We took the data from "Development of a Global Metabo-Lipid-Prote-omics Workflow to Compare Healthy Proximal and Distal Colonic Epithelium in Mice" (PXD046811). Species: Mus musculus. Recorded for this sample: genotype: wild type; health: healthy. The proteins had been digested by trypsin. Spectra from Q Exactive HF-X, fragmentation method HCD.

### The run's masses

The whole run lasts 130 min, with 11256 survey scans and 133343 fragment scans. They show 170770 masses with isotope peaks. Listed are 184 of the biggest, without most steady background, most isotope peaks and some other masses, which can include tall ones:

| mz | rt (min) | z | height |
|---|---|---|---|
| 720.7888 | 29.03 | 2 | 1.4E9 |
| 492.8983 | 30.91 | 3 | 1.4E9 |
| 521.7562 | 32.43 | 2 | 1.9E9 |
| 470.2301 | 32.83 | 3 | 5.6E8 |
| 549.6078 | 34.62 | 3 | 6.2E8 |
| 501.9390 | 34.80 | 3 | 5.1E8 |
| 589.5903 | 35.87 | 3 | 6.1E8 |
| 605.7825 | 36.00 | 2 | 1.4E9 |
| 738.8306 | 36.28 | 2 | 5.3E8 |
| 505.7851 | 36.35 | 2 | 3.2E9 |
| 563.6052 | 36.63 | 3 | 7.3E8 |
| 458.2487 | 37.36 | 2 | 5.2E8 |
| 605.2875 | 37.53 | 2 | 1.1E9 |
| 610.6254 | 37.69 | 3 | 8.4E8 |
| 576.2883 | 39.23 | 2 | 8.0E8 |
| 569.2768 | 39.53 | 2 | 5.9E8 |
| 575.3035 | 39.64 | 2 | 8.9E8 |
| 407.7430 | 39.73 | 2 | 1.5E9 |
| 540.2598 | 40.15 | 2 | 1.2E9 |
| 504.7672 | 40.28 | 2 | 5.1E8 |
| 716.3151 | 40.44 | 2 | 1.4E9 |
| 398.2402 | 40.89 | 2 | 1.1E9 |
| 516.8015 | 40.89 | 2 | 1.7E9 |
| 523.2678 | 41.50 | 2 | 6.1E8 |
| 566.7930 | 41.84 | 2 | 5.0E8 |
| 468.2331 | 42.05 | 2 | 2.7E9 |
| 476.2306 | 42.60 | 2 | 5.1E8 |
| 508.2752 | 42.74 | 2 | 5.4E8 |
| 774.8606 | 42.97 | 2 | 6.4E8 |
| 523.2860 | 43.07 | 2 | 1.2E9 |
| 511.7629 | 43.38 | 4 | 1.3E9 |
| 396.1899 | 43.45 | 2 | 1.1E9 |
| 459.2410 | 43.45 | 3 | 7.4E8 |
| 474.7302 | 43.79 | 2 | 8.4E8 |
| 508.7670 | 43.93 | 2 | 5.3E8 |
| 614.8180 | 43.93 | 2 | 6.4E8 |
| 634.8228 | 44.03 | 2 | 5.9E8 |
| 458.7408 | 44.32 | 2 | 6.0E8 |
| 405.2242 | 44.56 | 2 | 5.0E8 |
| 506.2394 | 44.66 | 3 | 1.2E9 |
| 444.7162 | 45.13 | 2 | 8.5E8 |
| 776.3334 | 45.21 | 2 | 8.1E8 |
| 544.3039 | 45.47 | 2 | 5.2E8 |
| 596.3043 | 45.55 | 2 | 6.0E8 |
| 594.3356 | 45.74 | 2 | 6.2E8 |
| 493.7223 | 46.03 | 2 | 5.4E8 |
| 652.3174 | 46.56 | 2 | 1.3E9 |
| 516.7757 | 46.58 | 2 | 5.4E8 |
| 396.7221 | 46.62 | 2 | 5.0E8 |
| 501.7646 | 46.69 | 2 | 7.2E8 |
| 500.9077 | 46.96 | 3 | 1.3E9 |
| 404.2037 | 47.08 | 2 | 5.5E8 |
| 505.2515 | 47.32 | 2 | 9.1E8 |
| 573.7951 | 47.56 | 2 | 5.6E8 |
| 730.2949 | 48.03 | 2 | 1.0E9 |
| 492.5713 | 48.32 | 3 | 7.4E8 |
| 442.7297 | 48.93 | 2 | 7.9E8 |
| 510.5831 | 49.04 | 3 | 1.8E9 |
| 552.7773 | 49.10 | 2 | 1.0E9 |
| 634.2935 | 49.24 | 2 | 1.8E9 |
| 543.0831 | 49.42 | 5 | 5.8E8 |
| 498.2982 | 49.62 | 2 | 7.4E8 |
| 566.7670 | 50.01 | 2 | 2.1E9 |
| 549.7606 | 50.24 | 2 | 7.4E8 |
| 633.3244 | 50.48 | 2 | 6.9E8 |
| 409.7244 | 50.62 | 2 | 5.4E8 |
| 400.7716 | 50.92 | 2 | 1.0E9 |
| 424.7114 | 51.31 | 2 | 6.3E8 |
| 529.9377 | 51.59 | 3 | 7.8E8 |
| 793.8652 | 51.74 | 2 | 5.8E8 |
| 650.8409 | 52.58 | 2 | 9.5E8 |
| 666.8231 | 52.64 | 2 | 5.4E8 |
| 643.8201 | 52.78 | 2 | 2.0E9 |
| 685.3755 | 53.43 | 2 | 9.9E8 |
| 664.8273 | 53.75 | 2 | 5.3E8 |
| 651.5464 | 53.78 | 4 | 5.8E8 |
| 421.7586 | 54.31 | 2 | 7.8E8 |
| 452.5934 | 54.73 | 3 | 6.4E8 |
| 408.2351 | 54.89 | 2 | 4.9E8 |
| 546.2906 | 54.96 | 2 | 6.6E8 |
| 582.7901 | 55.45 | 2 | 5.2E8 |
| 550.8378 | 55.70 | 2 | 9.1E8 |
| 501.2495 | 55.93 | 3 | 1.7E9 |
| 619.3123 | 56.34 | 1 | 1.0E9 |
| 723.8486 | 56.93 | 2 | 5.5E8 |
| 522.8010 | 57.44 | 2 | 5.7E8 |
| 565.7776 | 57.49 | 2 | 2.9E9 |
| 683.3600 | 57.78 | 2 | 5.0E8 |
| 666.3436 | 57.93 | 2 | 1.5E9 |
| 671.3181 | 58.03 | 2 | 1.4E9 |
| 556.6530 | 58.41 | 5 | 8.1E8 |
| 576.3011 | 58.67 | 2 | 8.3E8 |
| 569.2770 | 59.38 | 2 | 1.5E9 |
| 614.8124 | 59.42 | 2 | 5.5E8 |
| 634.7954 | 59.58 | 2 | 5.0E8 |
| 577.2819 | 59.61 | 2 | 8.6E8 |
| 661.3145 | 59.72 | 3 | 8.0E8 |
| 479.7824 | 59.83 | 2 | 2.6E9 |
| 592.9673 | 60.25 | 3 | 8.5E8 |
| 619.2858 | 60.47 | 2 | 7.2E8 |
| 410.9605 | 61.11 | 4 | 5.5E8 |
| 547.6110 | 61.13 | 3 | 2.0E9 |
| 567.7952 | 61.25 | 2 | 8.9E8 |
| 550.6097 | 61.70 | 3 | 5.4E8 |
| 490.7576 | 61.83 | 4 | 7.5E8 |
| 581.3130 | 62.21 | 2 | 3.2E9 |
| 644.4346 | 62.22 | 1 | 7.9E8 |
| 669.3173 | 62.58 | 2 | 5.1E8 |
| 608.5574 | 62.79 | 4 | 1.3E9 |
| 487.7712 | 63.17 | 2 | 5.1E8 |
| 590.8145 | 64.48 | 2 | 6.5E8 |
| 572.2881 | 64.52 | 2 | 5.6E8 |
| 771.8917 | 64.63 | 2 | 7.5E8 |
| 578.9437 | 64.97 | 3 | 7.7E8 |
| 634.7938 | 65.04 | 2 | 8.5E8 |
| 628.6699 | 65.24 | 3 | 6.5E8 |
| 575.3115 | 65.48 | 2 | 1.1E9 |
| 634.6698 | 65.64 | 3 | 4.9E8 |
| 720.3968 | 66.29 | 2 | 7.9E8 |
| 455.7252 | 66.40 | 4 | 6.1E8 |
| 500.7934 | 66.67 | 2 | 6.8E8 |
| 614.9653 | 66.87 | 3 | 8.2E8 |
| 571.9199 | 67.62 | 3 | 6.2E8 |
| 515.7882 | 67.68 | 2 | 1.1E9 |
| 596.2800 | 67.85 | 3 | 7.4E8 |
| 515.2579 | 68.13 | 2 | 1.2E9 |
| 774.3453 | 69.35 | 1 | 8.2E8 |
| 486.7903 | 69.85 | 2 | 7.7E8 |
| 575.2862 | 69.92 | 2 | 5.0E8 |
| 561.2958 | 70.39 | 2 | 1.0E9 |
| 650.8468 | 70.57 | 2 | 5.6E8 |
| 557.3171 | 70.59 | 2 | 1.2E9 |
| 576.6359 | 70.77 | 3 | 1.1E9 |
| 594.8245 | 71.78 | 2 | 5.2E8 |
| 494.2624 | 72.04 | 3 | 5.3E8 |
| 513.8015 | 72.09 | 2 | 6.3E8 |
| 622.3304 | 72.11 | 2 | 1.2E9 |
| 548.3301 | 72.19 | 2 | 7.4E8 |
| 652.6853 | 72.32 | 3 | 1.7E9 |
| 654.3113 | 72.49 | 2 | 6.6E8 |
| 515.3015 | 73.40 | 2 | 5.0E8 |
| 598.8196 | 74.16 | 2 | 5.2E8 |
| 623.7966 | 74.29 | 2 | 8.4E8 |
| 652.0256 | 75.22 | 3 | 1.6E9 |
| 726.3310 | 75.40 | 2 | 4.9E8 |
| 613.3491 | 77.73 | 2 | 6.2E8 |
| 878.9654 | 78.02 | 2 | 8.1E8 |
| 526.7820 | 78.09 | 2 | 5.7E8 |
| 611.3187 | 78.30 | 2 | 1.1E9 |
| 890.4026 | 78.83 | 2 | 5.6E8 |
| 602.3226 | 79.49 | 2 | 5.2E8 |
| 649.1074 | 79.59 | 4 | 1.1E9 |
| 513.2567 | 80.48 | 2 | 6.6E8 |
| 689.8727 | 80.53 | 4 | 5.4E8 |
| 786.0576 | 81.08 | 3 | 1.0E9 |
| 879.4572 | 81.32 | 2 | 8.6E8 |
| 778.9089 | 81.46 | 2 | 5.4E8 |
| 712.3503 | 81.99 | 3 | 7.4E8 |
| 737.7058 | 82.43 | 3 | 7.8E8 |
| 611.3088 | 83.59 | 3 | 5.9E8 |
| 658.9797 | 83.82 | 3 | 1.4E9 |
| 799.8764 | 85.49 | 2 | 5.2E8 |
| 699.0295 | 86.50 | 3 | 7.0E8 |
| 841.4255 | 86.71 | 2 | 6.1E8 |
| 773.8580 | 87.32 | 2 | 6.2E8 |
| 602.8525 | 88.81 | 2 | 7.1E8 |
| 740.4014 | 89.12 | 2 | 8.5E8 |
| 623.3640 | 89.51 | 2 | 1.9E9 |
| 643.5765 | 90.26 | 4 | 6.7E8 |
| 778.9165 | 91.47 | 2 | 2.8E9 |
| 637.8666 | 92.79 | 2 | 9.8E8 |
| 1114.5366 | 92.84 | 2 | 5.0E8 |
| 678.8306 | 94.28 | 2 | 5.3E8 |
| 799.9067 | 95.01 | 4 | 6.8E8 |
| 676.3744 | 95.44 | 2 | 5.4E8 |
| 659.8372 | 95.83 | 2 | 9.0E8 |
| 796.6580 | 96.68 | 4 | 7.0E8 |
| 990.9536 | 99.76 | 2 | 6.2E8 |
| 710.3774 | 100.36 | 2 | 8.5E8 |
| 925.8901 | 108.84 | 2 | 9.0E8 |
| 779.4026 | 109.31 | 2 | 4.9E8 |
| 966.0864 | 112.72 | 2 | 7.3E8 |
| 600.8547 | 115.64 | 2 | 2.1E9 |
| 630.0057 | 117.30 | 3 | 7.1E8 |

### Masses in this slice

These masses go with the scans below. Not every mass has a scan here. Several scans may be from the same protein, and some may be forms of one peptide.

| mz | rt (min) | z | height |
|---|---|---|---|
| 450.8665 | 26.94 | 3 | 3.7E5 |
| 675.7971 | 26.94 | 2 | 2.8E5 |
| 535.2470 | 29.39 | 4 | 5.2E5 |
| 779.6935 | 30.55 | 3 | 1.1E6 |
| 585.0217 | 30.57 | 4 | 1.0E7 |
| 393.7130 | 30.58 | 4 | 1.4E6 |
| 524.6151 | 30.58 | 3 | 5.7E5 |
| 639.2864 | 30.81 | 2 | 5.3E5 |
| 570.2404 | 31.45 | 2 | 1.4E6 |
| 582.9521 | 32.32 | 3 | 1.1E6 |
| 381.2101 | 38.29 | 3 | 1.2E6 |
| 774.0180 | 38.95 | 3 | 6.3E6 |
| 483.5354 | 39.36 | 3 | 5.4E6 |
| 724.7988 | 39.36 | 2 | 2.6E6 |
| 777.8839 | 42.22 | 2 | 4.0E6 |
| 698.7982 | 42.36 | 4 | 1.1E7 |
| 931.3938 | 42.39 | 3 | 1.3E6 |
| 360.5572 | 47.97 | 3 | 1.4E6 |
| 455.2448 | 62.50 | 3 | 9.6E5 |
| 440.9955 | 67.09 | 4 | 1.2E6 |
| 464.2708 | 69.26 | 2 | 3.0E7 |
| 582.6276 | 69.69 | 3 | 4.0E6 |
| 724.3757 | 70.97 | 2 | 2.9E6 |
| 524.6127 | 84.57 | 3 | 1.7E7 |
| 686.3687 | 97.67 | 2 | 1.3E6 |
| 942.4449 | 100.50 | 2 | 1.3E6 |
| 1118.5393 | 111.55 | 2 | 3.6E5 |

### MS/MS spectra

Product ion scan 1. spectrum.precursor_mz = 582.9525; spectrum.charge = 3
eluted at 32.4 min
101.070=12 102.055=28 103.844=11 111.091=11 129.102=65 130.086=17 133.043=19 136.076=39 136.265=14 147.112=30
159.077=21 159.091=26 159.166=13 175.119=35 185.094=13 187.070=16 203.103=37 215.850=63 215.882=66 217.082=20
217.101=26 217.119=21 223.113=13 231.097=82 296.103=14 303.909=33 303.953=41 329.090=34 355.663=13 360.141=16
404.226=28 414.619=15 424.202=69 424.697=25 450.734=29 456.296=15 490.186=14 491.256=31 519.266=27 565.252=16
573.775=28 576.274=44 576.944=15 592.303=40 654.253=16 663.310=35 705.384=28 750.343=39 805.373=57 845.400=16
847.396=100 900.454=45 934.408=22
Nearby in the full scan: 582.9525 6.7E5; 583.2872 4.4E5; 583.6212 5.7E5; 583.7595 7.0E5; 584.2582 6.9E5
Assigned peaks: 847.40 y9, 424.20 y9++, 129.10 b2++, 900.45 b8, 576.27 y6, 750.34 y8, 175.12 y1, 663.31 y7, 450.73 b8++, 404.23 y4, 102.06 imm E, 159.09 imm W, 456.30 b5, 576.94 precursor-H2O+++
Proposed sequence: KKGAAWEEPSSGN[Deamidated]GTAR [95%]
Source protein: Protein RCC2 (Rcc2, Q8BK67)

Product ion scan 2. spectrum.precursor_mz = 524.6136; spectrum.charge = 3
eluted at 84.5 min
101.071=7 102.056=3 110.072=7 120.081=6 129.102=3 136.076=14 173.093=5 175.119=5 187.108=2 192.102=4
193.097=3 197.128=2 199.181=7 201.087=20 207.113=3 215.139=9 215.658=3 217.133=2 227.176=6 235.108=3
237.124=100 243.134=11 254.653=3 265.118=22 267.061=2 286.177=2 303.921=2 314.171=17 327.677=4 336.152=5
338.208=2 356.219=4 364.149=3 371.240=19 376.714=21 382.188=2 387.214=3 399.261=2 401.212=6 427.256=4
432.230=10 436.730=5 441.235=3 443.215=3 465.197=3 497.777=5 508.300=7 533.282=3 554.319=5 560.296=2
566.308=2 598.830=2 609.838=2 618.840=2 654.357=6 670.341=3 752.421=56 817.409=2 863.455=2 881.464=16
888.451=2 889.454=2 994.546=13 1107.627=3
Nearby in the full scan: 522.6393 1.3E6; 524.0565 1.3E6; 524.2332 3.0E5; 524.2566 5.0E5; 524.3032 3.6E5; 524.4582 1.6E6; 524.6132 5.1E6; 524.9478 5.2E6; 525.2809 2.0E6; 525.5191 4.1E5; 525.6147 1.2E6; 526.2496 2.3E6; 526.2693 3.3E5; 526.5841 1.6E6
Assigned peaks: 237.12 a2, 752.42 y6, 265.12 b2, 376.71 y6++, 201.09 AE internal, 371.24 y3, 314.17 AEI internal, 881.46 y7, 136.08 imm Y, 994.55 y8, 243.13 EI internal, 432.23 y7-H2O++, 215.14 EI-CO internal, 508.30 y4, 110.07 imm H, 199.18 IL-CO internal, 120.08 imm F, 227.18 IL internal, 654.36 y11++, 175.12 y1, 173.09 AE-CO internal, 554.32 y9++, 497.78 y8++, 336.15 b3, 427.26 AEIL internal, 356.22 EIL internal, 441.24 y7++, 207.11 YA-CO internal, 254.65 y4++, 1107.63 y9, 235.11 YA internal, 465.20 b4, 102.06 imm E, 364.15 YAE internal, 338.21 EIL-H2O internal, 382.19 PFH internal, 863.46 y7-H2O, 609.84 y10-H2O++, 618.84 y10++, 197.13 PV internal
Proposed sequence: TYAEILEPFHPVR [99%]
Source protein: NADH dehydrogenase [ubiquinone] 1 subunit C2 (Ndufc2, Q9CQ54)
Another precursor seems to contribute: RFHVNFAVGQDDGADVAFHFNPR [z=5] - 533.28 y4, 670.34 y5, 817.41 y6, 888.45 y7

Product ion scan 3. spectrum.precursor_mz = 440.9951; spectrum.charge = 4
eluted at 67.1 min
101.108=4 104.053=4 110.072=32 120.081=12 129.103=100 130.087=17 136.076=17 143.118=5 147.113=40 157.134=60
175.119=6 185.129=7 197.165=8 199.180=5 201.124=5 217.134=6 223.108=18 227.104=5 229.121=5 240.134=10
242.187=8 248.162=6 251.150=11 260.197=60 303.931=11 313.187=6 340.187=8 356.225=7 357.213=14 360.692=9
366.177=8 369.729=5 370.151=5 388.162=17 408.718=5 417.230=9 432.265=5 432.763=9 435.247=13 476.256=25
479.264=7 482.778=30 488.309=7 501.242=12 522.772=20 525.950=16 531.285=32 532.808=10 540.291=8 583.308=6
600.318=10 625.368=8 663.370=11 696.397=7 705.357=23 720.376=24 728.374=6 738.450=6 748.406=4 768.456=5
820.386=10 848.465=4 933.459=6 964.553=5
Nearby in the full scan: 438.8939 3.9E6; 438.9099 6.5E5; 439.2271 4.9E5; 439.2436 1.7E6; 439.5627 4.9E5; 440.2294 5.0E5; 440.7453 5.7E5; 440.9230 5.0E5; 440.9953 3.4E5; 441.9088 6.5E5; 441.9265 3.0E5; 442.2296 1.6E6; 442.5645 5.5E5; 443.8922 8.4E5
Assigned peaks: 129.10 y1-H2O, 157.13 a2, 147.11 y1, 110.07 imm H, 476.26 y4, 720.38 y6, 130.09 y1-NH3, 388.16 SYH internal, 136.08 imm Y, 525.95 y13+++, 120.08 imm F, 663.37 y11++, 360.69 y6++, 185.13 b2, 248.16 y2, 370.15 SYH-H2O internal, 104.05 imm M, 101.11 imm K, 848.47 y7
Proposed sequence: AISYHLVQKPFPMTK selected as M+1 [99%]
Source protein: FAST kinase domain-containing protein 4 (Tbrg4, Q91YM4)

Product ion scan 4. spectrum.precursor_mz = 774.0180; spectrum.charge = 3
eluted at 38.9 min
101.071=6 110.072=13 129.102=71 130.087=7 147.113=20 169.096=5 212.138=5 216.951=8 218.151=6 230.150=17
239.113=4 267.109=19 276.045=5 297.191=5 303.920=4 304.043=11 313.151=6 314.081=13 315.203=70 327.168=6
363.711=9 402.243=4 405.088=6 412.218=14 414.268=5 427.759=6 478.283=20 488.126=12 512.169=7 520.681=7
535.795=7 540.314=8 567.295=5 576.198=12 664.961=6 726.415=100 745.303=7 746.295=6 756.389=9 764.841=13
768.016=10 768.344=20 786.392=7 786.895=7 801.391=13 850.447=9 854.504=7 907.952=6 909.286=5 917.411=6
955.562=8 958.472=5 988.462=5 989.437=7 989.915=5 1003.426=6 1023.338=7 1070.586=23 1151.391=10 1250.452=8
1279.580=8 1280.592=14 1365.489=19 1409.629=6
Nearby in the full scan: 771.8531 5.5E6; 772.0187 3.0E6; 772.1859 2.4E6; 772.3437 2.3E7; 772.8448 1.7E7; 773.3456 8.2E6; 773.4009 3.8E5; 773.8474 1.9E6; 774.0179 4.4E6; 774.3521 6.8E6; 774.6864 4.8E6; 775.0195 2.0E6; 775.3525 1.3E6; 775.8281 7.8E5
Assigned peaks: 726.42 y7, 129.10 y1-H2O, 315.20 y3, 1070.59 y10, 768.34 precursor-NH3+++, 478.28 y9++, 147.11 y1, 1365.49 b11, 230.15 TK internal, 412.22 PSQV internal, 488.13 b4-H2O, 576.20 b9++, 304.04 b2, 1151.39 b9, 768.02 precursor-H2O+++, 850.45 y15++, 363.71 y7++, 955.56 y9, 1250.45 b10, 535.80 y10++, 854.50 y8, 786.90 y14++ isotope, 1023.34 b8, 512.17 b8++, 786.39 y14++, 130.09 y1-NH3, 1003.43 b17++, 907.95 y16++, 218.15 y2, 313.15 PSQ internal, 427.76 y8++, 101.07 imm Q, 405.09 b3, 169.10 PA internal, 414.27 y4, 212.14 TK-H2O internal, 276.05 a2, 909.29 b7, 297.19 y3-H2O, 958.47 y17++
Proposed sequence: C[Pyro-carbamidomethyl]C[Carbamidomethyl]TTDKC[Carbamidomethyl]NQVDTKPSQVPAK [90%]
Source protein: UPAR/Ly6 domain-containing protein (1810065E05Rik, Q9D8K1)

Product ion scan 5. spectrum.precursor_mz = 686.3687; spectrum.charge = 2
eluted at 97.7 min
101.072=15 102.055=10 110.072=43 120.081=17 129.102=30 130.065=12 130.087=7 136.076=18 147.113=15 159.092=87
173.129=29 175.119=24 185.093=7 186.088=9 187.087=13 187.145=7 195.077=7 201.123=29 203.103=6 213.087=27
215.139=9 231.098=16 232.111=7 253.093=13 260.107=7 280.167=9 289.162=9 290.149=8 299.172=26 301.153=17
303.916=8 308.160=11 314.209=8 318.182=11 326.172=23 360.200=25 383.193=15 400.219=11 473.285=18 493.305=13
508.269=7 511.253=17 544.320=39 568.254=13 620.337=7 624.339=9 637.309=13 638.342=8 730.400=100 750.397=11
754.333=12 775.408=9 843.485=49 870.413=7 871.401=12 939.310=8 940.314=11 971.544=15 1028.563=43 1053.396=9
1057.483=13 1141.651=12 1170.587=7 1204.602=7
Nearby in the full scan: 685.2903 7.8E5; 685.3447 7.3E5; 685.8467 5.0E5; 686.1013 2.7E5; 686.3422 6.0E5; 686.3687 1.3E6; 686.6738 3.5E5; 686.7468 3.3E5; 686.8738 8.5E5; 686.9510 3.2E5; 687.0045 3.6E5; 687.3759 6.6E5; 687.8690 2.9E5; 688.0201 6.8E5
Assigned peaks: 730.40 y6, 159.09 imm W, 843.49 y7, 1028.56 y9, 544.32 y5, 213.09 b2-H2O, 299.17 LGQ internal, 360.20 y3, 175.12 y1, 326.17 b3-H2O, 473.29 y4, 511.25 b5-H2O, 231.10 b2, 971.54 y8, 101.07 imm Q, 383.19 b4-H2O, 1141.65 y10, 400.22 TLGQ internal, 102.06 a1, 186.09 GQ internal, 289.16 y2, 624.34 b6-H2O, 215.14 TL internal, 187.15 TL-CO internal, 203.10 a2
Proposed sequence: ETLGQIWALANR [90%]
Source protein: Synergin gamma (Synrg, Q5SV85)

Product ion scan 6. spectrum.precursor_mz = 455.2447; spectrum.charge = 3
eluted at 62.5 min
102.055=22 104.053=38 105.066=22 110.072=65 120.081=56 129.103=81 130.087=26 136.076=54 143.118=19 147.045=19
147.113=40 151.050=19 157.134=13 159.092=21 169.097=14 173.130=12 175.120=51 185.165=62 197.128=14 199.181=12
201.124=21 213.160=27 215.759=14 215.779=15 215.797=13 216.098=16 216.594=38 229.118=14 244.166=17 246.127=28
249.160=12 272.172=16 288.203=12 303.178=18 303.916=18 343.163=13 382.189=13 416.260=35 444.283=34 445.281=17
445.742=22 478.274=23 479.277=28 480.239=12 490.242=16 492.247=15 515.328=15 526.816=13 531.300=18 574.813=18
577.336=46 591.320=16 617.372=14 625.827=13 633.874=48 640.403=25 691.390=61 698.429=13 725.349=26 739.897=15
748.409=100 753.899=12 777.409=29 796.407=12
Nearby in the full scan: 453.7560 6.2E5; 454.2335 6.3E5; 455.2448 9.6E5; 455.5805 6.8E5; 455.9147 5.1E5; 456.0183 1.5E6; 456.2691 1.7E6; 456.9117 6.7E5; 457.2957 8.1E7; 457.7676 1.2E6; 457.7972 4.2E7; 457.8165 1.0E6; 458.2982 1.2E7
Assigned peaks: 120.08 imm F, 175.12 y1, 416.26 y3, 102.06 imm E, 303.18 y2, 591.32 b5, 515.33 y4, 492.25 b4
Proposed sequence: SKEFVEEVIQR [90%]
Source protein: von Willebrand factor (Vwf, Q8CIZ8)

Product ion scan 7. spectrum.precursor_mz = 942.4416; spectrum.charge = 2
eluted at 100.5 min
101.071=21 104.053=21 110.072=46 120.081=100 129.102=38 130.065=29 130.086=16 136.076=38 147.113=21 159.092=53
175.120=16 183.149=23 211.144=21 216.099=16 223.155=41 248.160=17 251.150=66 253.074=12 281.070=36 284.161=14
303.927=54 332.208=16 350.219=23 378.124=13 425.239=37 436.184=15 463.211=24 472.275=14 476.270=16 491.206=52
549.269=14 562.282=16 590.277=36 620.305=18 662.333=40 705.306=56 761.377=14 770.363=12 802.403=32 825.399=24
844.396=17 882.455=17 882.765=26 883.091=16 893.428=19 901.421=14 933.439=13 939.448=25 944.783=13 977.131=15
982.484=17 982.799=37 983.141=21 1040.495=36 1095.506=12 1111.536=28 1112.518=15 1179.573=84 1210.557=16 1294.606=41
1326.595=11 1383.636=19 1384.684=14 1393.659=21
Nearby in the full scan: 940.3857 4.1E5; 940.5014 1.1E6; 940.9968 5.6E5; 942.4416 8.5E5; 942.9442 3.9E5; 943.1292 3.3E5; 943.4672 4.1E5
Assigned peaks: 120.08 imm F, 1179.57 y10, 705.31 b6, 491.21 b4, 110.07 imm H, 1294.61 y11, 129.10 y1-H2O, 425.24 PLVD internal, 281.07 b2, 590.28 b5, 802.40 y14++, 463.21 a4, 1393.66 y12, 147.11 y1, 620.31 y5, 562.28 a5, 130.09 y1-NH3, 436.18 y3, 549.27 y4, 378.12 b3, 933.44 precursor-H2O++, 253.07 a2
Proposed sequence: C[Pyro-carbamidomethyl]HPLVDPESFVALC[Carbamidomethyl]EK [75%]
Source protein: von Willebrand factor (Vwf, Q8CIZ8), if the peptide is right

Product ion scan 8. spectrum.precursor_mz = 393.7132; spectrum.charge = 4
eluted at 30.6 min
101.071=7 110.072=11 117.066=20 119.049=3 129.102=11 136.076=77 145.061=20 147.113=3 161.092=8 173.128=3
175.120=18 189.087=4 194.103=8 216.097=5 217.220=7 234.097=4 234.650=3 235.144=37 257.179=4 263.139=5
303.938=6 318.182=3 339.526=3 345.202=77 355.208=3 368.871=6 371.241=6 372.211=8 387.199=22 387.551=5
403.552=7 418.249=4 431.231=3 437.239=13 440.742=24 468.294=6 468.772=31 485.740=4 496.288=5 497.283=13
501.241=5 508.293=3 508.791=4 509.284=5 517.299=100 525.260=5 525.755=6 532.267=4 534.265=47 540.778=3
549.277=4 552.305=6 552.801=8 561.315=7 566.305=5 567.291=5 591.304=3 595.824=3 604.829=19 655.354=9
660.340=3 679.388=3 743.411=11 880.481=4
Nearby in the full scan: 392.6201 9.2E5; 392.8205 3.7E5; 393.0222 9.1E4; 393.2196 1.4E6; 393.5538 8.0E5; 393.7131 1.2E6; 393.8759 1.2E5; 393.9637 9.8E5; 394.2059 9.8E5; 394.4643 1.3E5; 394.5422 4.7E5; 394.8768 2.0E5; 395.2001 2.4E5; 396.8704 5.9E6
Assigned peaks: 136.08 imm Y, 235.14 a2, 440.74 y9++, 604.83 y12++, 437.24 y13+++, 497.28 y10++, 743.41 y8, 129.10 y1-H2O, 110.07 imm H, 655.35 y13++, 552.80 y11-NH3++, 372.21 y8++, 561.32 y11++, 403.55 y12+++, 101.07 imm Q, 552.31 y11-H2O++, 216.10 GAS internal, 263.14 b2, 880.48 y9, 147.11 y1, 595.82 y12-H2O++
Proposed sequence: YVTSQIHGARPGASK [99%]
Source protein: von Willebrand factor (Vwf, Q8CIZ8)

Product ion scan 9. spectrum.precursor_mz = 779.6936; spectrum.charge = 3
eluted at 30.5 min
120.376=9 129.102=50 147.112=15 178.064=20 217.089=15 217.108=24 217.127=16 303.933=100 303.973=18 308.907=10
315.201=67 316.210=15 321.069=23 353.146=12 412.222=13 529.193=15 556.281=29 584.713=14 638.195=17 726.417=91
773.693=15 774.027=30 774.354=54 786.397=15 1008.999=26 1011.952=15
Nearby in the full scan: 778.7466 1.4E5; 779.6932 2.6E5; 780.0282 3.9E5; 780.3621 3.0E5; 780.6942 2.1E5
Compared with scan 4, the neutral mass is about 17.03 Da heavier. Shared peaks include that scan's y1, y3, y7 and y14++. Shifted by that mass, divided by the ion's charge: scan 4's b2 to 321.07, b9++ to 584.71, b17++ to 1011.95.
Assigned peaks: 726.42 y7, 315.20 y3, 129.10 y1-H2O, 774.03 precursor-NH3+++, 1009.00 y18++, 321.07 b2, 638.20 b5, 786.40 y14++, 773.69 precursor-H2O+++, 147.11 y1, 1011.95 b17++, 584.71 b9++, 412.22 PSQV internal
Proposed sequence: C[Carbamidomethyl]C[Carbamidomethyl]TTDKC[Carbamidomethyl]NQVDTKPSQVPAK [90%]
Source protein: UPAR/Ly6 domain-containing protein (1810065E05Rik, Q9D8K1)

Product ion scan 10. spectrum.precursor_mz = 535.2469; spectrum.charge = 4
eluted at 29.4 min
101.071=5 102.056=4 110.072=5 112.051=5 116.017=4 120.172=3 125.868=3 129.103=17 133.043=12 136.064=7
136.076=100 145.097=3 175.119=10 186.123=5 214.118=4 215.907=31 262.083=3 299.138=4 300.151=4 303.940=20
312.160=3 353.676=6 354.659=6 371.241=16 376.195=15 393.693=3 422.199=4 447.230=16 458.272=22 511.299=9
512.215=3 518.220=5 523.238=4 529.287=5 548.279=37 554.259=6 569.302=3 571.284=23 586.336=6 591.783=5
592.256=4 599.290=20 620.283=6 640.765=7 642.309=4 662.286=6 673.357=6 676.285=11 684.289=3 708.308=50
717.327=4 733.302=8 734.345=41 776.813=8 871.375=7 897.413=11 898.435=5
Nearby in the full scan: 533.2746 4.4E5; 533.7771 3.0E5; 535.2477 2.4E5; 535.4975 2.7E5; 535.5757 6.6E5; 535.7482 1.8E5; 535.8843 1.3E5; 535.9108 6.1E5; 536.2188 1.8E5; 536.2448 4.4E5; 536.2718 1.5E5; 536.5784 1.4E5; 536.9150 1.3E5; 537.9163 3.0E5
Assigned peaks: 458.27 y4, 371.24 y3, 133.04 imm C(cam), 676.29 b12++, 175.12 y1, 733.30 b13++, 776.81 b14++, 640.77 b11++, 673.36 y6, 586.34 y5, 110.07 imm H, 186.12 y3++, 101.07 imm Q, 518.22 b14+++, 214.12 b2, 569.30 y5-NH3
Proposed sequence: VNC[Carbamidomethyl]DHGPRPSC[Carbamidomethyl]ANSQSPVR [90%]
Source protein: von Willebrand factor (Vwf, Q8CIZ8)
Another precursor seems to contribute: KQEGQYYC[Carbamidomethyl]TASNR [z=3] - 376.20 y3, 447.23 y4, 548.28 y5, 571.28 b5, 708.31 y6, 734.35 b6, 871.38 y7, 897.41 b7

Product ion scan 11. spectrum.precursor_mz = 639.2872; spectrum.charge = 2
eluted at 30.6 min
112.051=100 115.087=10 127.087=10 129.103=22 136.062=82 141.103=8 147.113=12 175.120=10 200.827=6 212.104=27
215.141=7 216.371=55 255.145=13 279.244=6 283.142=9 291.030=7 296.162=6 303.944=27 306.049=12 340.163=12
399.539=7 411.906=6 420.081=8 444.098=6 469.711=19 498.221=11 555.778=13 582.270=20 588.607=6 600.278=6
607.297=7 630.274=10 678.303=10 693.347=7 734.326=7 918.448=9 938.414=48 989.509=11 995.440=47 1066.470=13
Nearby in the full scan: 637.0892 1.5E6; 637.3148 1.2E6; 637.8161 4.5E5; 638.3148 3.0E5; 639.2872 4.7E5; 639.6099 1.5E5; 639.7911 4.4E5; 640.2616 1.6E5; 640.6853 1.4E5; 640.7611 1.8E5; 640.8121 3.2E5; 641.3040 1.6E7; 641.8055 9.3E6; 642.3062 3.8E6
Assigned peaks: 938.41 y7, 995.44 y8, 212.10 b3, 582.27 y10++, 469.71 y7++, 255.15 a4, 1066.47 y9, 340.16 b5, 498.22 y8++, 678.30 y5, 175.12 y1, 630.27 precursor-H2O++, 283.14 b4, 600.28 b7
Proposed sequence: GGPAGPYC[Carbamidomethyl]QSQR [99%]
Source protein: Nondiscriminating glutamyl-tRNA synthetase EARS2, mitochondrial (Ears2, Q9CXJ1)

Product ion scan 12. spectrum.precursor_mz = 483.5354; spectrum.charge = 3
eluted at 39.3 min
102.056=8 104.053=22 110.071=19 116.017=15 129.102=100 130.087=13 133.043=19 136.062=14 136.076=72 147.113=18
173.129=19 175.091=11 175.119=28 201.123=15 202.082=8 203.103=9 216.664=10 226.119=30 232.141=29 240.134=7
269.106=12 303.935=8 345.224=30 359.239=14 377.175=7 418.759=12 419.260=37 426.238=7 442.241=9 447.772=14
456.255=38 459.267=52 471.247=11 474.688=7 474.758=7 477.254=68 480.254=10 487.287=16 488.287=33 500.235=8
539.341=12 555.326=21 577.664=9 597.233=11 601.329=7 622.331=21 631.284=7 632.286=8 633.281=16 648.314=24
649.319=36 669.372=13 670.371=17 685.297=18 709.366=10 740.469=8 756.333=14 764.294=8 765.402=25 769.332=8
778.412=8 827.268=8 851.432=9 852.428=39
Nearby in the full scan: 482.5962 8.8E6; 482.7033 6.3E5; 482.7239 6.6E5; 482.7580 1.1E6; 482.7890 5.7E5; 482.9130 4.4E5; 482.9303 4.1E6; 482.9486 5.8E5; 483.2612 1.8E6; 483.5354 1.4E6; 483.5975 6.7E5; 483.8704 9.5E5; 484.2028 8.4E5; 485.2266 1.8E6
Assigned peaks: 136.08 imm Y, 459.27 y4, 345.22 y3, 232.14 y2, 175.12 y1, 104.05 imm M, 622.33 y5, 133.04 imm C(cam), 709.37 y6, 442.24 y4-NH3, 827.27 b6
Proposed sequence: KMC[Carbamidomethyl]C[Carbamidomethyl]C[Carbamidomethyl]SYNIGR [99%]
Source protein: Fibrillin-1 (Fbn1, Q61554)
Another precursor seems to contribute: RGLEVNKC[Carbamidomethyl]EIAR [z=3] - 359.24 y3, 456.26 b4, 488.29 y4, 555.33 b5, 648.31 y5, 669.37 b6

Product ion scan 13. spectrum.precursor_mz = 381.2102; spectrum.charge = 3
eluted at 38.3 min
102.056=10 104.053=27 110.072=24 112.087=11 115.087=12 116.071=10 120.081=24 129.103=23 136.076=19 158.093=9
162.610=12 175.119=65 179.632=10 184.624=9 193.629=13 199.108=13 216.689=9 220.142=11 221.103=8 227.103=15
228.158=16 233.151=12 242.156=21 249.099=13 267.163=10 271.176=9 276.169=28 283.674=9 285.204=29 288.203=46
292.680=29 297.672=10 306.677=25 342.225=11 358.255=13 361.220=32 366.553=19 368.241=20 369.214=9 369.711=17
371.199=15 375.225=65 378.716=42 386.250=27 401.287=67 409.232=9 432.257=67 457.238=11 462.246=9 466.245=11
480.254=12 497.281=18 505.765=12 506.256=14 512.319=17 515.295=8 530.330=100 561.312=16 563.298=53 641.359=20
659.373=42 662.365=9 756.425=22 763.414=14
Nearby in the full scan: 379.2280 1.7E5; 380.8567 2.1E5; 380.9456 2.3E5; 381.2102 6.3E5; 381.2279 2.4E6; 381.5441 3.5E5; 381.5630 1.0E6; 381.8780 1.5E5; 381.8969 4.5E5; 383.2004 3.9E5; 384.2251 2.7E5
Assigned peaks: 432.26 y4, 175.12 y1, 563.30 y5, 361.22 y3, 104.05 imm M, 110.07 imm H, 561.31 b5-H2O, 763.41 y7, 506.26 y9-NH3++, 480.25 b4, 505.77 y9-H2O++, 466.25 QHTV internal, 112.09 imm R-NH3, 662.37 y6, 462.25 b4-H2O, 158.09 y1-NH3
Proposed sequence: IQHTVMASVR [99%]
Source protein: von Willebrand factor (Vwf, Q8CIZ8)
Another precursor seems to contribute: RKTPEELLR [z=3] - 285.20 b2, 288.20 y2, 386.25 b3, 401.29 y3, 530.33 y4, 659.37 y5, 756.43 y6

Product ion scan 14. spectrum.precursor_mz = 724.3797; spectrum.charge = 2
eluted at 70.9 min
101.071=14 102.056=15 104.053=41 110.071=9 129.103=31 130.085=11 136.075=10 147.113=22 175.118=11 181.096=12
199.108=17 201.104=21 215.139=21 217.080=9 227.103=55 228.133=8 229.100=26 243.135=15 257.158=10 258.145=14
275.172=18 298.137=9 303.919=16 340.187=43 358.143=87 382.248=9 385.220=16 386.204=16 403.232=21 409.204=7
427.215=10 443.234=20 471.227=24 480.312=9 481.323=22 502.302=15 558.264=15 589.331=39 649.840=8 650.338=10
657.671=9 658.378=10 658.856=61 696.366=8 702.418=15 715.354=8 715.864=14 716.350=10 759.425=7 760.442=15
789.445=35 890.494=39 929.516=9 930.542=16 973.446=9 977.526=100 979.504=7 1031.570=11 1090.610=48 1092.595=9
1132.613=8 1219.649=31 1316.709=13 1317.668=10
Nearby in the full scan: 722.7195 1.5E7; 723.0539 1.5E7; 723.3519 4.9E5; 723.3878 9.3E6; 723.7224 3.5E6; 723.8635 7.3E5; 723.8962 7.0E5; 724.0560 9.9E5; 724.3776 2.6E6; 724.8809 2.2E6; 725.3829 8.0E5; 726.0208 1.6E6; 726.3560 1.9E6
Assigned peaks: 977.53 y9, 358.14 b3, 658.86 y12++, 227.10 PE internal, 1090.61 y10, 340.19 PEL internal, 104.05 imm M, 890.49 y8, 589.33 y5, 789.45 y7, 129.10 y1-H2O, 1219.65 y11, 229.10 b2, 471.23 b4, 147.11 y1, 215.14 EL-CO internal, 201.10 a2, 403.23 y3, 443.23 a4, 275.17 y2, 199.11 PE-CO internal, 385.22 y3-H2O, 386.20 y3-NH3, 702.42 y6, 243.14 EL internal, 102.06 imm E, 558.26 b5, 502.30 y4, 715.86 precursor-NH3++, 258.15 y2-NH3, 101.07 imm Q, 1316.71 y12, 130.09 y1-NH3, 650.34 y12-NH3++, 228.13 VQ internal
Proposed sequence: MPELSTSLSVQQK [99%]
Source protein: UPAR/Ly6 domain-containing protein (1810065E05Rik, Q9D8K1)

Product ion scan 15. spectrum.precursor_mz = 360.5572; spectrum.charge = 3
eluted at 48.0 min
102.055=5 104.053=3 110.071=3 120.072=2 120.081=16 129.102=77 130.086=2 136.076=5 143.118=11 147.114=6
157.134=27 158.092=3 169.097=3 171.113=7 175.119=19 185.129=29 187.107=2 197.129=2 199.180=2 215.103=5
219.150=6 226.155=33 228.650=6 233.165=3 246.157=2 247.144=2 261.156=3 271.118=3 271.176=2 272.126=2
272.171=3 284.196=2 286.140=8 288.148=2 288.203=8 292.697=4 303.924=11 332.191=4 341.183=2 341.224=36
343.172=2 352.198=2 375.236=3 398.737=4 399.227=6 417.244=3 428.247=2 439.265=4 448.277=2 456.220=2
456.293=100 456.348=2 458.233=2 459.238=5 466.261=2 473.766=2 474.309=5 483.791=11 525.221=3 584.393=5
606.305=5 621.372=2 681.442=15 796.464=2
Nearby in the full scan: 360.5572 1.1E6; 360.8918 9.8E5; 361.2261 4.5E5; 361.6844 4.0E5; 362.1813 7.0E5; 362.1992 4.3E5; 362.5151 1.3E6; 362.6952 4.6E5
Assigned peaks: 456.29 y4, 341.22 y6++, 226.16 PK internal, 185.13 b2, 157.13 a2, 175.12 y1, 681.44 y6, 483.79 y9++, 143.12 AV-CO internal, 286.14 AVD internal, 288.20 y2, 171.11 AV internal, 399.23 b4, 228.65 y4++, 215.10 VD internal, 584.39 y5, 439.27 y4-NH3, 292.70 y5++, 398.74 y7++, 169.10 PA internal, 158.09 y1-NH3, 187.11 VD-CO internal, 284.20 b3, 341.18 DPK internal, 796.46 y7, 448.28 y8++, 271.18 y2-NH3
Proposed sequence: LAVDPKPAIR [99%]
Source protein: Nondiscriminating glutamyl-tRNA synthetase EARS2, mitochondrial (Ears2, Q9CXJ1)

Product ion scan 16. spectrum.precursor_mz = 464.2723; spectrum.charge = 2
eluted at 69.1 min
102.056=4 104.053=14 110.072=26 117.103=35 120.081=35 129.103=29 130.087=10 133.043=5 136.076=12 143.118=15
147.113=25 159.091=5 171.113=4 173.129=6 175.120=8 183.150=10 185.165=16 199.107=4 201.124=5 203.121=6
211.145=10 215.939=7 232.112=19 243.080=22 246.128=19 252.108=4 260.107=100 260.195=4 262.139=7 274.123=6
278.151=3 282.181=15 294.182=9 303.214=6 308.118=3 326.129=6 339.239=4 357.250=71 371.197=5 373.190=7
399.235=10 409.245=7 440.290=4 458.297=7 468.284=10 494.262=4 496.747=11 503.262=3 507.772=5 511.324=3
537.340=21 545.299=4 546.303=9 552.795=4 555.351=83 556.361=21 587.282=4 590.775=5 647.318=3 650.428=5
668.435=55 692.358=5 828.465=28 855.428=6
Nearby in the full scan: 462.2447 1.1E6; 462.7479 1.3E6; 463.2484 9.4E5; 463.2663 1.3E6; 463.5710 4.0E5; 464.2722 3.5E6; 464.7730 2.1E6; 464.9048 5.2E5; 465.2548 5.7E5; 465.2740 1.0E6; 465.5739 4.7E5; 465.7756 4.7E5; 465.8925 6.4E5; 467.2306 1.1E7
Assigned peaks: 260.11 b2, 555.35 y5, 357.25 y3, 668.44 y6, 129.10 y1-H2O, 828.47 y7, 147.11 y1, 537.34 y5-H2O, 232.11 a2, 246.13 C[Carbamidomethyl]I-CO internal, 130.09 y1-NH3, 183.15 IP-CO internal, 211.15 IP internal, 458.30 y4, 373.19 b3, 409.25 IPTP internal, 274.12 C[Carbamidomethyl]I internal, 650.43 y6-H2O, 133.04 imm C(cam), 339.24 y3-H2O, 171.11 PT-CO internal, 260.20 y2, 199.11 PT internal, 440.29 y4-H2O
Proposed sequence: VC[Carbamidomethyl]IPTPLK [99%]
Source protein: UPAR/Ly6 domain-containing protein (1810065E05Rik, Q9D8K1)

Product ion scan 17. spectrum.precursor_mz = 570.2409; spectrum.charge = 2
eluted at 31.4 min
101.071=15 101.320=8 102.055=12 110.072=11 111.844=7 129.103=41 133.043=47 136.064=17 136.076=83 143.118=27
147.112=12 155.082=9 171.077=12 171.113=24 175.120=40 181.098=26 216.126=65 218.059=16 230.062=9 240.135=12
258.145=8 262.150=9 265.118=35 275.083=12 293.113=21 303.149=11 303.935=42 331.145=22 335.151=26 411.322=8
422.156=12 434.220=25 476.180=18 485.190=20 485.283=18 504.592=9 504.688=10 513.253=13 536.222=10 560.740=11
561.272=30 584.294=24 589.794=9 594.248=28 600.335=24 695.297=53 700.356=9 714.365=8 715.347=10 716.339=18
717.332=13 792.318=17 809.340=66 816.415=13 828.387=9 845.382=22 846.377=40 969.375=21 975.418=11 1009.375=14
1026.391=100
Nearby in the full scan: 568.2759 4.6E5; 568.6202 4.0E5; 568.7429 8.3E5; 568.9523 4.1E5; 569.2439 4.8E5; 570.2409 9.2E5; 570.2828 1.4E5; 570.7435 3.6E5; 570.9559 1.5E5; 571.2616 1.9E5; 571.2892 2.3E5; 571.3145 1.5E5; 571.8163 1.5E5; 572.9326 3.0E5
Assigned peaks: 1026.39 y8, 809.34 y6, 695.30 y5, 133.04 imm C(cam), 175.12 y1, 594.25 y4, 143.12 a2, 335.15 y2, 434.22 y3, 171.11 b2, 331.15 b3, 969.38 y7, 485.19 y7++, 476.18 y7-H2O++, 792.32 y6-NH3, 1009.38 y8-NH3, 303.15 a3
Proposed sequence: IGC[Carbamidomethyl]NTC[Carbamidomethyl]VC[Carbamidomethyl]R [99%]
Source protein: von Willebrand factor (Vwf, Q8CIZ8)

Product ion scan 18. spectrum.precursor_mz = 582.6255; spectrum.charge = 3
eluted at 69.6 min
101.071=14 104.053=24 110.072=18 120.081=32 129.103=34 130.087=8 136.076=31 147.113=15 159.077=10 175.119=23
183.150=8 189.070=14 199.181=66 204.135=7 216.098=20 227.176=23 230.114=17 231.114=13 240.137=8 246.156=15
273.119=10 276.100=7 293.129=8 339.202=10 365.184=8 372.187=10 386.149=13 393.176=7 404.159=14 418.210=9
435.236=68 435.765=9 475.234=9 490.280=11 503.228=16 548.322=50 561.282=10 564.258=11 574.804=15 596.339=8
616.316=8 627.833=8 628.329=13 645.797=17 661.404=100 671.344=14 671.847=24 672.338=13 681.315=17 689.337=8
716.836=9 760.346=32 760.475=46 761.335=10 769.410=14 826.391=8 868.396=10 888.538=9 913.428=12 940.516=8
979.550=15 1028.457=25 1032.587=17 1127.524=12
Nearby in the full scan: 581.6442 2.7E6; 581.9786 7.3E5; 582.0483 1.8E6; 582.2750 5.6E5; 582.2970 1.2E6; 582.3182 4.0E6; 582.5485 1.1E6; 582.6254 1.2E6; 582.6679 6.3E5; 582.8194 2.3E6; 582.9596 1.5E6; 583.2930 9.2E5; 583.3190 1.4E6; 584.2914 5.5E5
Assigned peaks: 129.10 b2++, 175.12 y1, 681.32 y13++, 645.80 y12++, 246.16 y2, 716.84 y14++
Proposed sequence: KKGAAWEEPSSGNGTAR [90%]
Source protein: Protein RCC2 (Rcc2, Q8BK67)

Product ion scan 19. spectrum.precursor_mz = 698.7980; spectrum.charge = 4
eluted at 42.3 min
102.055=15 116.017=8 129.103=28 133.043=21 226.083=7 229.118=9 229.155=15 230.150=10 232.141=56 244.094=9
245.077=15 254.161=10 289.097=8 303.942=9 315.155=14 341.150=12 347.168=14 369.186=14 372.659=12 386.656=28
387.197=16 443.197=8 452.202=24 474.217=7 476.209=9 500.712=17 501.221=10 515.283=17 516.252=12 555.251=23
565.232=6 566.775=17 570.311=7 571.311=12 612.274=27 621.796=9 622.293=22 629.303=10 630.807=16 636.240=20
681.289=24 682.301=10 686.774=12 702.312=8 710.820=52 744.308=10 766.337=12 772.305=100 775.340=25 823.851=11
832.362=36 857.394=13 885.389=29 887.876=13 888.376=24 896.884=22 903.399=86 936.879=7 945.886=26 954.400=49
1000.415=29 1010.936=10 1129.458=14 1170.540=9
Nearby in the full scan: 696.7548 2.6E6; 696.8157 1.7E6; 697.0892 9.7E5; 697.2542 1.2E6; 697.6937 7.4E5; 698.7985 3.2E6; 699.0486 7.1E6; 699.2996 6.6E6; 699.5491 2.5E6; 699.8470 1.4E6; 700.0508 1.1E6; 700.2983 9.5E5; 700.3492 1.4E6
Assigned peaks: 772.31 b7, 903.40 y8, 232.14 y2, 710.82 y12++, 954.40 y16++, 832.36 y14++, 885.39 b8, 1000.42 b9, 386.66 b7++, 612.27 b6, 945.89 y16-NH3++, 775.34 y13++, 452.20 y8++, 888.38 y15-NH3++, 555.25 b5, 622.29 y11-NH3++, 896.88 y15++, 133.04 imm C(cam), 636.24 y5, 566.78 y10++, 500.71 b9++, 630.81 y11++, 102.06 imm E, 245.08 DE internal, 1129.46 b10, 369.19 b3, 347.17 y3, 857.39 a8, 887.88 y15-H2O++, 516.25 y9++, 766.34 y13-H2O++, 686.77 b12++, 823.85 y14-NH3++, 254.16 b2, 744.31 a7, 1010.94 y17++, 230.15 TK internal, 229.12 ID internal, 244.09 EN internal, 476.21 y4, 621.80 y11-H2O++, 443.20 b8++, 702.31 y12-NH3++, 289.10 C[Carbamidomethyl]Q internal, 474.22 y12+++, 226.08 EN-H2O internal, 936.88 b16-NH3++, 565.23 b10++
Proposed sequence: RPDGEGC[Carbamidomethyl]IDENEC[Carbamidomethyl]QTKPGIC[Carbamidomethyl]EN[Deamidated]GR [99%]
Source protein: Fibrillin-1 (Fbn1, Q61554)

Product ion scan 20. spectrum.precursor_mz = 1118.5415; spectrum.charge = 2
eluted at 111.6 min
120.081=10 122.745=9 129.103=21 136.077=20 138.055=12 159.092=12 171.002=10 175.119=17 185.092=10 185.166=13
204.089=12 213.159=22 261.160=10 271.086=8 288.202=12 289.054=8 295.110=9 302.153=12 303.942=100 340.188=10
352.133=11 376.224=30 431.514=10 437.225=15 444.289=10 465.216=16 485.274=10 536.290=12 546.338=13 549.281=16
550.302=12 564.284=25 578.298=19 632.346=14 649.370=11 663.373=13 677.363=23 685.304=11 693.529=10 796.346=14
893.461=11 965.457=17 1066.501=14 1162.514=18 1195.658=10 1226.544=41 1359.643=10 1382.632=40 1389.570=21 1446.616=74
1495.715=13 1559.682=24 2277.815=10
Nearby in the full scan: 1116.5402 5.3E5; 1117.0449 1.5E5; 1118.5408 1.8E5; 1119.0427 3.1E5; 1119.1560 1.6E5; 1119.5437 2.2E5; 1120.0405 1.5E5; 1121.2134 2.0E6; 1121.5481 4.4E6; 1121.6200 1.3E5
Assigned peaks: 1446.62 y12, 1226.54 y10, 376.22 b3, 564.28 b5, 1559.68 y13, 677.36 b6, 213.16 b2, 136.08 imm Y, 175.12 y1, 965.46 y8, 465.22 YMGL internal, 549.28 y4, 1066.50 y9, 185.17 a2, 288.20 y2, 302.15 MGL internal, 536.29 a5, 649.37 a6, 352.13 YMG internal
Proposed sequence: LVYMGLLGYC[Carbamidomethyl]TGLMDNM[Oxidation]LR [95%]
Source protein: NADH dehydrogenase [ubiquinone] 1 subunit C2 (Ndufc2, Q9CQ54)

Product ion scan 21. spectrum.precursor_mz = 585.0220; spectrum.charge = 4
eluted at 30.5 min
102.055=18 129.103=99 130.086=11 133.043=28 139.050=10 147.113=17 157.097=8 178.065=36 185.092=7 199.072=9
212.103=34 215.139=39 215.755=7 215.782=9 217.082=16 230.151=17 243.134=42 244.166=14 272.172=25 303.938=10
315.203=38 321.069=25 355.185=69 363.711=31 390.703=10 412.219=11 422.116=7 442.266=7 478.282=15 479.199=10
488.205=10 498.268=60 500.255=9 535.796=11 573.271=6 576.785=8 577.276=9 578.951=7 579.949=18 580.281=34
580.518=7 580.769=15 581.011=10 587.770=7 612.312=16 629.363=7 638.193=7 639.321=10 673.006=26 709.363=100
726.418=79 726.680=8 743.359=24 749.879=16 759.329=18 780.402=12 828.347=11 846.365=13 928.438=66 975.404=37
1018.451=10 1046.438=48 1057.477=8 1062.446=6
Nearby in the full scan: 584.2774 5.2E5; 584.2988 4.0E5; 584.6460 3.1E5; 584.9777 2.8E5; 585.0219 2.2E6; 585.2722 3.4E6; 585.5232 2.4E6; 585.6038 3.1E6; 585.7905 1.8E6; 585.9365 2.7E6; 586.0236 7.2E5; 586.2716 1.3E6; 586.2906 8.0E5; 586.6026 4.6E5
Same neutral mass as scan 9, at another charge and at about the same time. Shared peaks include scan 9's b2, b5, y1, y3 and y7.
Assigned peaks: 129.10 y1-H2O, 726.42 y7, 315.20 y3, 363.71 y7++, 133.04 a1, 673.01 y18+++, 321.07 b2, 147.11 y1, 580.77 precursor-NH3++++, 478.28 y9++, 535.80 y10++, 412.22 PSQV internal, 130.09 y1-NH3, 639.32 y17+++, 580.52 precursor-H2O++++, 629.36 y6, 422.12 b3, 638.19 b5
Proposed sequence: C[Carbamidomethyl]C[Carbamidomethyl]TTDKC[Carbamidomethyl]NQVDTKPSQVPAK [90%]
Source protein: UPAR/Ly6 domain-containing protein (1810065E05Rik, Q9D8K1)

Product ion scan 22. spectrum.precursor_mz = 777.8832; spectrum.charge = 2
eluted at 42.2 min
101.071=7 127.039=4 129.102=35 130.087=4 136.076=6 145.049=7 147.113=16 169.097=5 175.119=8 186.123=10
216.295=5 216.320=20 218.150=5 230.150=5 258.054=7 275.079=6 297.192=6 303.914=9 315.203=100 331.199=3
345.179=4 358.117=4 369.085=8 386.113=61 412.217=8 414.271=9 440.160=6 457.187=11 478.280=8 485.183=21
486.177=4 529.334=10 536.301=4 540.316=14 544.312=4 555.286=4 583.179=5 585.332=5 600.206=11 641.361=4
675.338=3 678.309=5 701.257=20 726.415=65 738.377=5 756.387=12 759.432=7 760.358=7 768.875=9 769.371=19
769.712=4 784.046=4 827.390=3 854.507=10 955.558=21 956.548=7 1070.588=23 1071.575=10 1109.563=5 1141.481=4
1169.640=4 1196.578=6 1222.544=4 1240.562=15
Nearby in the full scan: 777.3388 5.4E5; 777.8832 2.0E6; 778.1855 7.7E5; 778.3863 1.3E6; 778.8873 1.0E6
Against scan 21, the neutral mass is about 782.31 Da lighter. Shared peaks include that scan's y1, y3, y7 and y9++.
Assigned peaks: 315.20 y3, 726.42 y7, 386.11 b3, 129.10 y1-H2O, 1070.59 y10, 955.56 y9, 485.18 b4, 701.26 b6, 769.37 precursor-NH3++, 147.11 y1, 1240.56 b11, 600.21 b5, 457.19 a4, 854.51 y8, 414.27 y4, 768.88 precursor-H2O++, 412.22 PSQV internal, 478.28 y9++, 369.09 b3-NH3, 258.05 b2-NH3, 101.07 imm Q, 297.19 y3-H2O, 275.08 b2, 583.18 b5-NH3, 230.15 TK internal, 218.15 y2, 169.10 PA internal, 585.33 y11++, 130.09 y1-NH3, 358.12 a3, 345.18 DTK internal, 1169.64 y11, 1222.54 b11-H2O, 1141.48 b10
Proposed sequence: C[Carbamidomethyl]NQ[Ammonia-loss]VDTKPSQVPAK [65%]; else C[Carbamidomethyl]N[Ammonia-loss]QVDTKPSQVPAK [10%]
Source protein: UPAR/Ly6 domain-containing protein (1810065E05Rik, Q9D8K1), if the peptide is right

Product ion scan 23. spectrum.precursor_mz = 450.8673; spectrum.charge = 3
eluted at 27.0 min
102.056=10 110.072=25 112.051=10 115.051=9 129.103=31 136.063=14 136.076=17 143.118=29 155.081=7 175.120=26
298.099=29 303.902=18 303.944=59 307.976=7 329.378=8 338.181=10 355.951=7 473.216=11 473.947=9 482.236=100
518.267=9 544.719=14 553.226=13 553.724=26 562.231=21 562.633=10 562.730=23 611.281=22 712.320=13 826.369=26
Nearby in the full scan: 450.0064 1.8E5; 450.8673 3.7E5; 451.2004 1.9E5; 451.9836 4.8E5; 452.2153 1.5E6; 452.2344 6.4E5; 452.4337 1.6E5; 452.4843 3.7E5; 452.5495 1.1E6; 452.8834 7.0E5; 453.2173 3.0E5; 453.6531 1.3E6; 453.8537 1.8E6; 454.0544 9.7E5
Assigned peaks: 482.24 y4, 298.10 C[Carbamidomethyl]H internal, 175.12 y1, 553.72 y9-NH3++, 826.37 y7, 110.07 imm H, 562.73 y9++ isotope, 611.28 y5, 562.23 y9++, 136.08 imm Y, 553.23 y9-H2O++, 712.32 y6, 473.22 y8-H2O++, 102.06 imm E, 338.18 y2, 115.05 b2
Proposed sequence: GGIC[Carbamidomethyl]HNTEGSYR [99%]
Source protein: Fibrillin-1 (Fbn1, Q61554)

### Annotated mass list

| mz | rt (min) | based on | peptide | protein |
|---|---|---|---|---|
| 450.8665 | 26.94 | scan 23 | GGIC[Carbamidomethyl]HNTEGSYR | Fbn1 |
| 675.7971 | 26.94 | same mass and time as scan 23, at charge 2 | GGIC[Carbamidomethyl]HNTEGSYR | Fbn1 |
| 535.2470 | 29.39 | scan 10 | VNC[Carbamidomethyl]DHGPRPSC[Carbamidomethyl]ANSQSPVR | Vwf |
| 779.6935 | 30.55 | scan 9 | C[Carbamidomethyl]C[Carbamidomethyl]TTDKC[Carbamidomethyl]NQVDTKPSQVPAK | UPAR/Ly6 domain-containing protein (Q9D8K1) |
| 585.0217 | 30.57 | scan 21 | C[Carbamidomethyl]C[Carbamidomethyl]TTDKC[Carbamidomethyl]NQVDTKPSQVPAK | UPAR/Ly6 domain-containing protein (Q9D8K1) |
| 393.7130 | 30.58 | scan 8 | YVTSQIHGARPGASK | Vwf |
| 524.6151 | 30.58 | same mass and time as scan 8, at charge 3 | YVTSQIHGARPGASK | Vwf |
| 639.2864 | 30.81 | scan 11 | GGPAGPYC[Carbamidomethyl]QSQR | Ears2 |
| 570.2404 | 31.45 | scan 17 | IGC[Carbamidomethyl]NTC[Carbamidomethyl]VC[Carbamidomethyl]R | Vwf |
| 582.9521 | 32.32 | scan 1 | KKGAAWEEPSSGN[Deamidated]GTAR | Rcc2 |
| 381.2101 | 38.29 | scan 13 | IQHTVMASVR | Vwf |
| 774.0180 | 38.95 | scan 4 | C[Pyro-carbamidomethyl]C[Carbamidomethyl]TTDKC[Carbamidomethyl]NQVDTKPSQVPAK | UPAR/Ly6 domain-containing protein (Q9D8K1) |
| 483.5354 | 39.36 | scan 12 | KMC[Carbamidomethyl]C[Carbamidomethyl]C[Carbamidomethyl]SYNIGR | Fbn1 |
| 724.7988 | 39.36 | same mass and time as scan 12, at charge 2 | KMC[Carbamidomethyl]C[Carbamidomethyl]C[Carbamidomethyl]SYNIGR | Fbn1 |
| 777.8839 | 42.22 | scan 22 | C[Carbamidomethyl]NQ[Ammonia-loss]VDTKPSQVPAK (uncertain) | UPAR/Ly6 domain-containing protein (Q9D8K1), if the peptide is right |
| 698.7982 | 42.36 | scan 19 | RPDGEGC[Carbamidomethyl]IDENEC[Carbamidomethyl]QTKPGIC[Carbamidomethyl]EN[Deamidated]GR | Fbn1 |
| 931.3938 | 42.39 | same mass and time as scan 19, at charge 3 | RPDGEGC[Carbamidomethyl]IDENEC[Carbamidomethyl]QTKPGIC[Carbamidomethyl]EN[Deamidated]GR | Fbn1 |
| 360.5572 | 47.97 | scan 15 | LAVDPKPAIR | Ears2 |
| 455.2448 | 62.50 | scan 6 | SKEFVEEVIQR | Vwf |
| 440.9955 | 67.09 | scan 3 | AISYHLVQKPFPMTK selected as M+1 | Tbrg4 |
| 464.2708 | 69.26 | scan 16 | VC[Carbamidomethyl]IPTPLK | UPAR/Ly6 domain-containing protein (Q9D8K1) |
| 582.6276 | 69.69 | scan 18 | KKGAAWEEPSSGNGTAR | Rcc2 |
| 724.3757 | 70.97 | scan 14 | MPELSTSLSVQQK | UPAR/Ly6 domain-containing protein (Q9D8K1) |
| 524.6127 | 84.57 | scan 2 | TYAEILEPFHPVR | Ndufc2 |
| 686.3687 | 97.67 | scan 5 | ETLGQIWALANR | Synrg |
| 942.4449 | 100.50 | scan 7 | C[Pyro-carbamidomethyl]HPLVDPESFVALC[Carbamidomethyl]EK (uncertain) | Vwf, if the peptide is right |
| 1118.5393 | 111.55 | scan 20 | LVYMGLLGYC[Carbamidomethyl]TGLMDNM[Oxidation]LR | Ndufc2 |

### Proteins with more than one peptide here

- Scans 2 and 20: 2 peptides of NADH dehydrogenase [ubiquinone] 1 subunit C2 (Ndufc2, Q9CQ54). These scans cover residues 31-49 and 108-120 of its 120 residues.
- Scans 4, 9, 14, 16 and 21: 3 peptides of UPAR/Ly6 domain-containing protein (1810065E05Rik, Q9D8K1). These scans cover residues 60-72, 100-119 and 135-142 of its 235 residues. Scan 22 may belong here too.
- Scans 6, 8, 10, 13 and 17: 5 peptides of von Willebrand factor (Vwf, Q8CIZ8). These scans cover residues 482-491, 844-852, 1517-1527, 1780-1794 and 1917-1935 of its 2813 residues. Scan 7 may belong here too.
- Scans 11 and 15: 2 peptides of Nondiscriminating glutamyl-tRNA synthetase EARS2, mitochondrial (Ears2, Q9CXJ1). These scans cover residues 109-120 and 179-188 of its 523 residues.
- Scans 12, 19 and 23: 3 peptides of Fibrillin-1 (Fbn1, Q61554). These scans cover residues 1128-1139, 1719-1729 and 2285-2308 of its 2873 residues.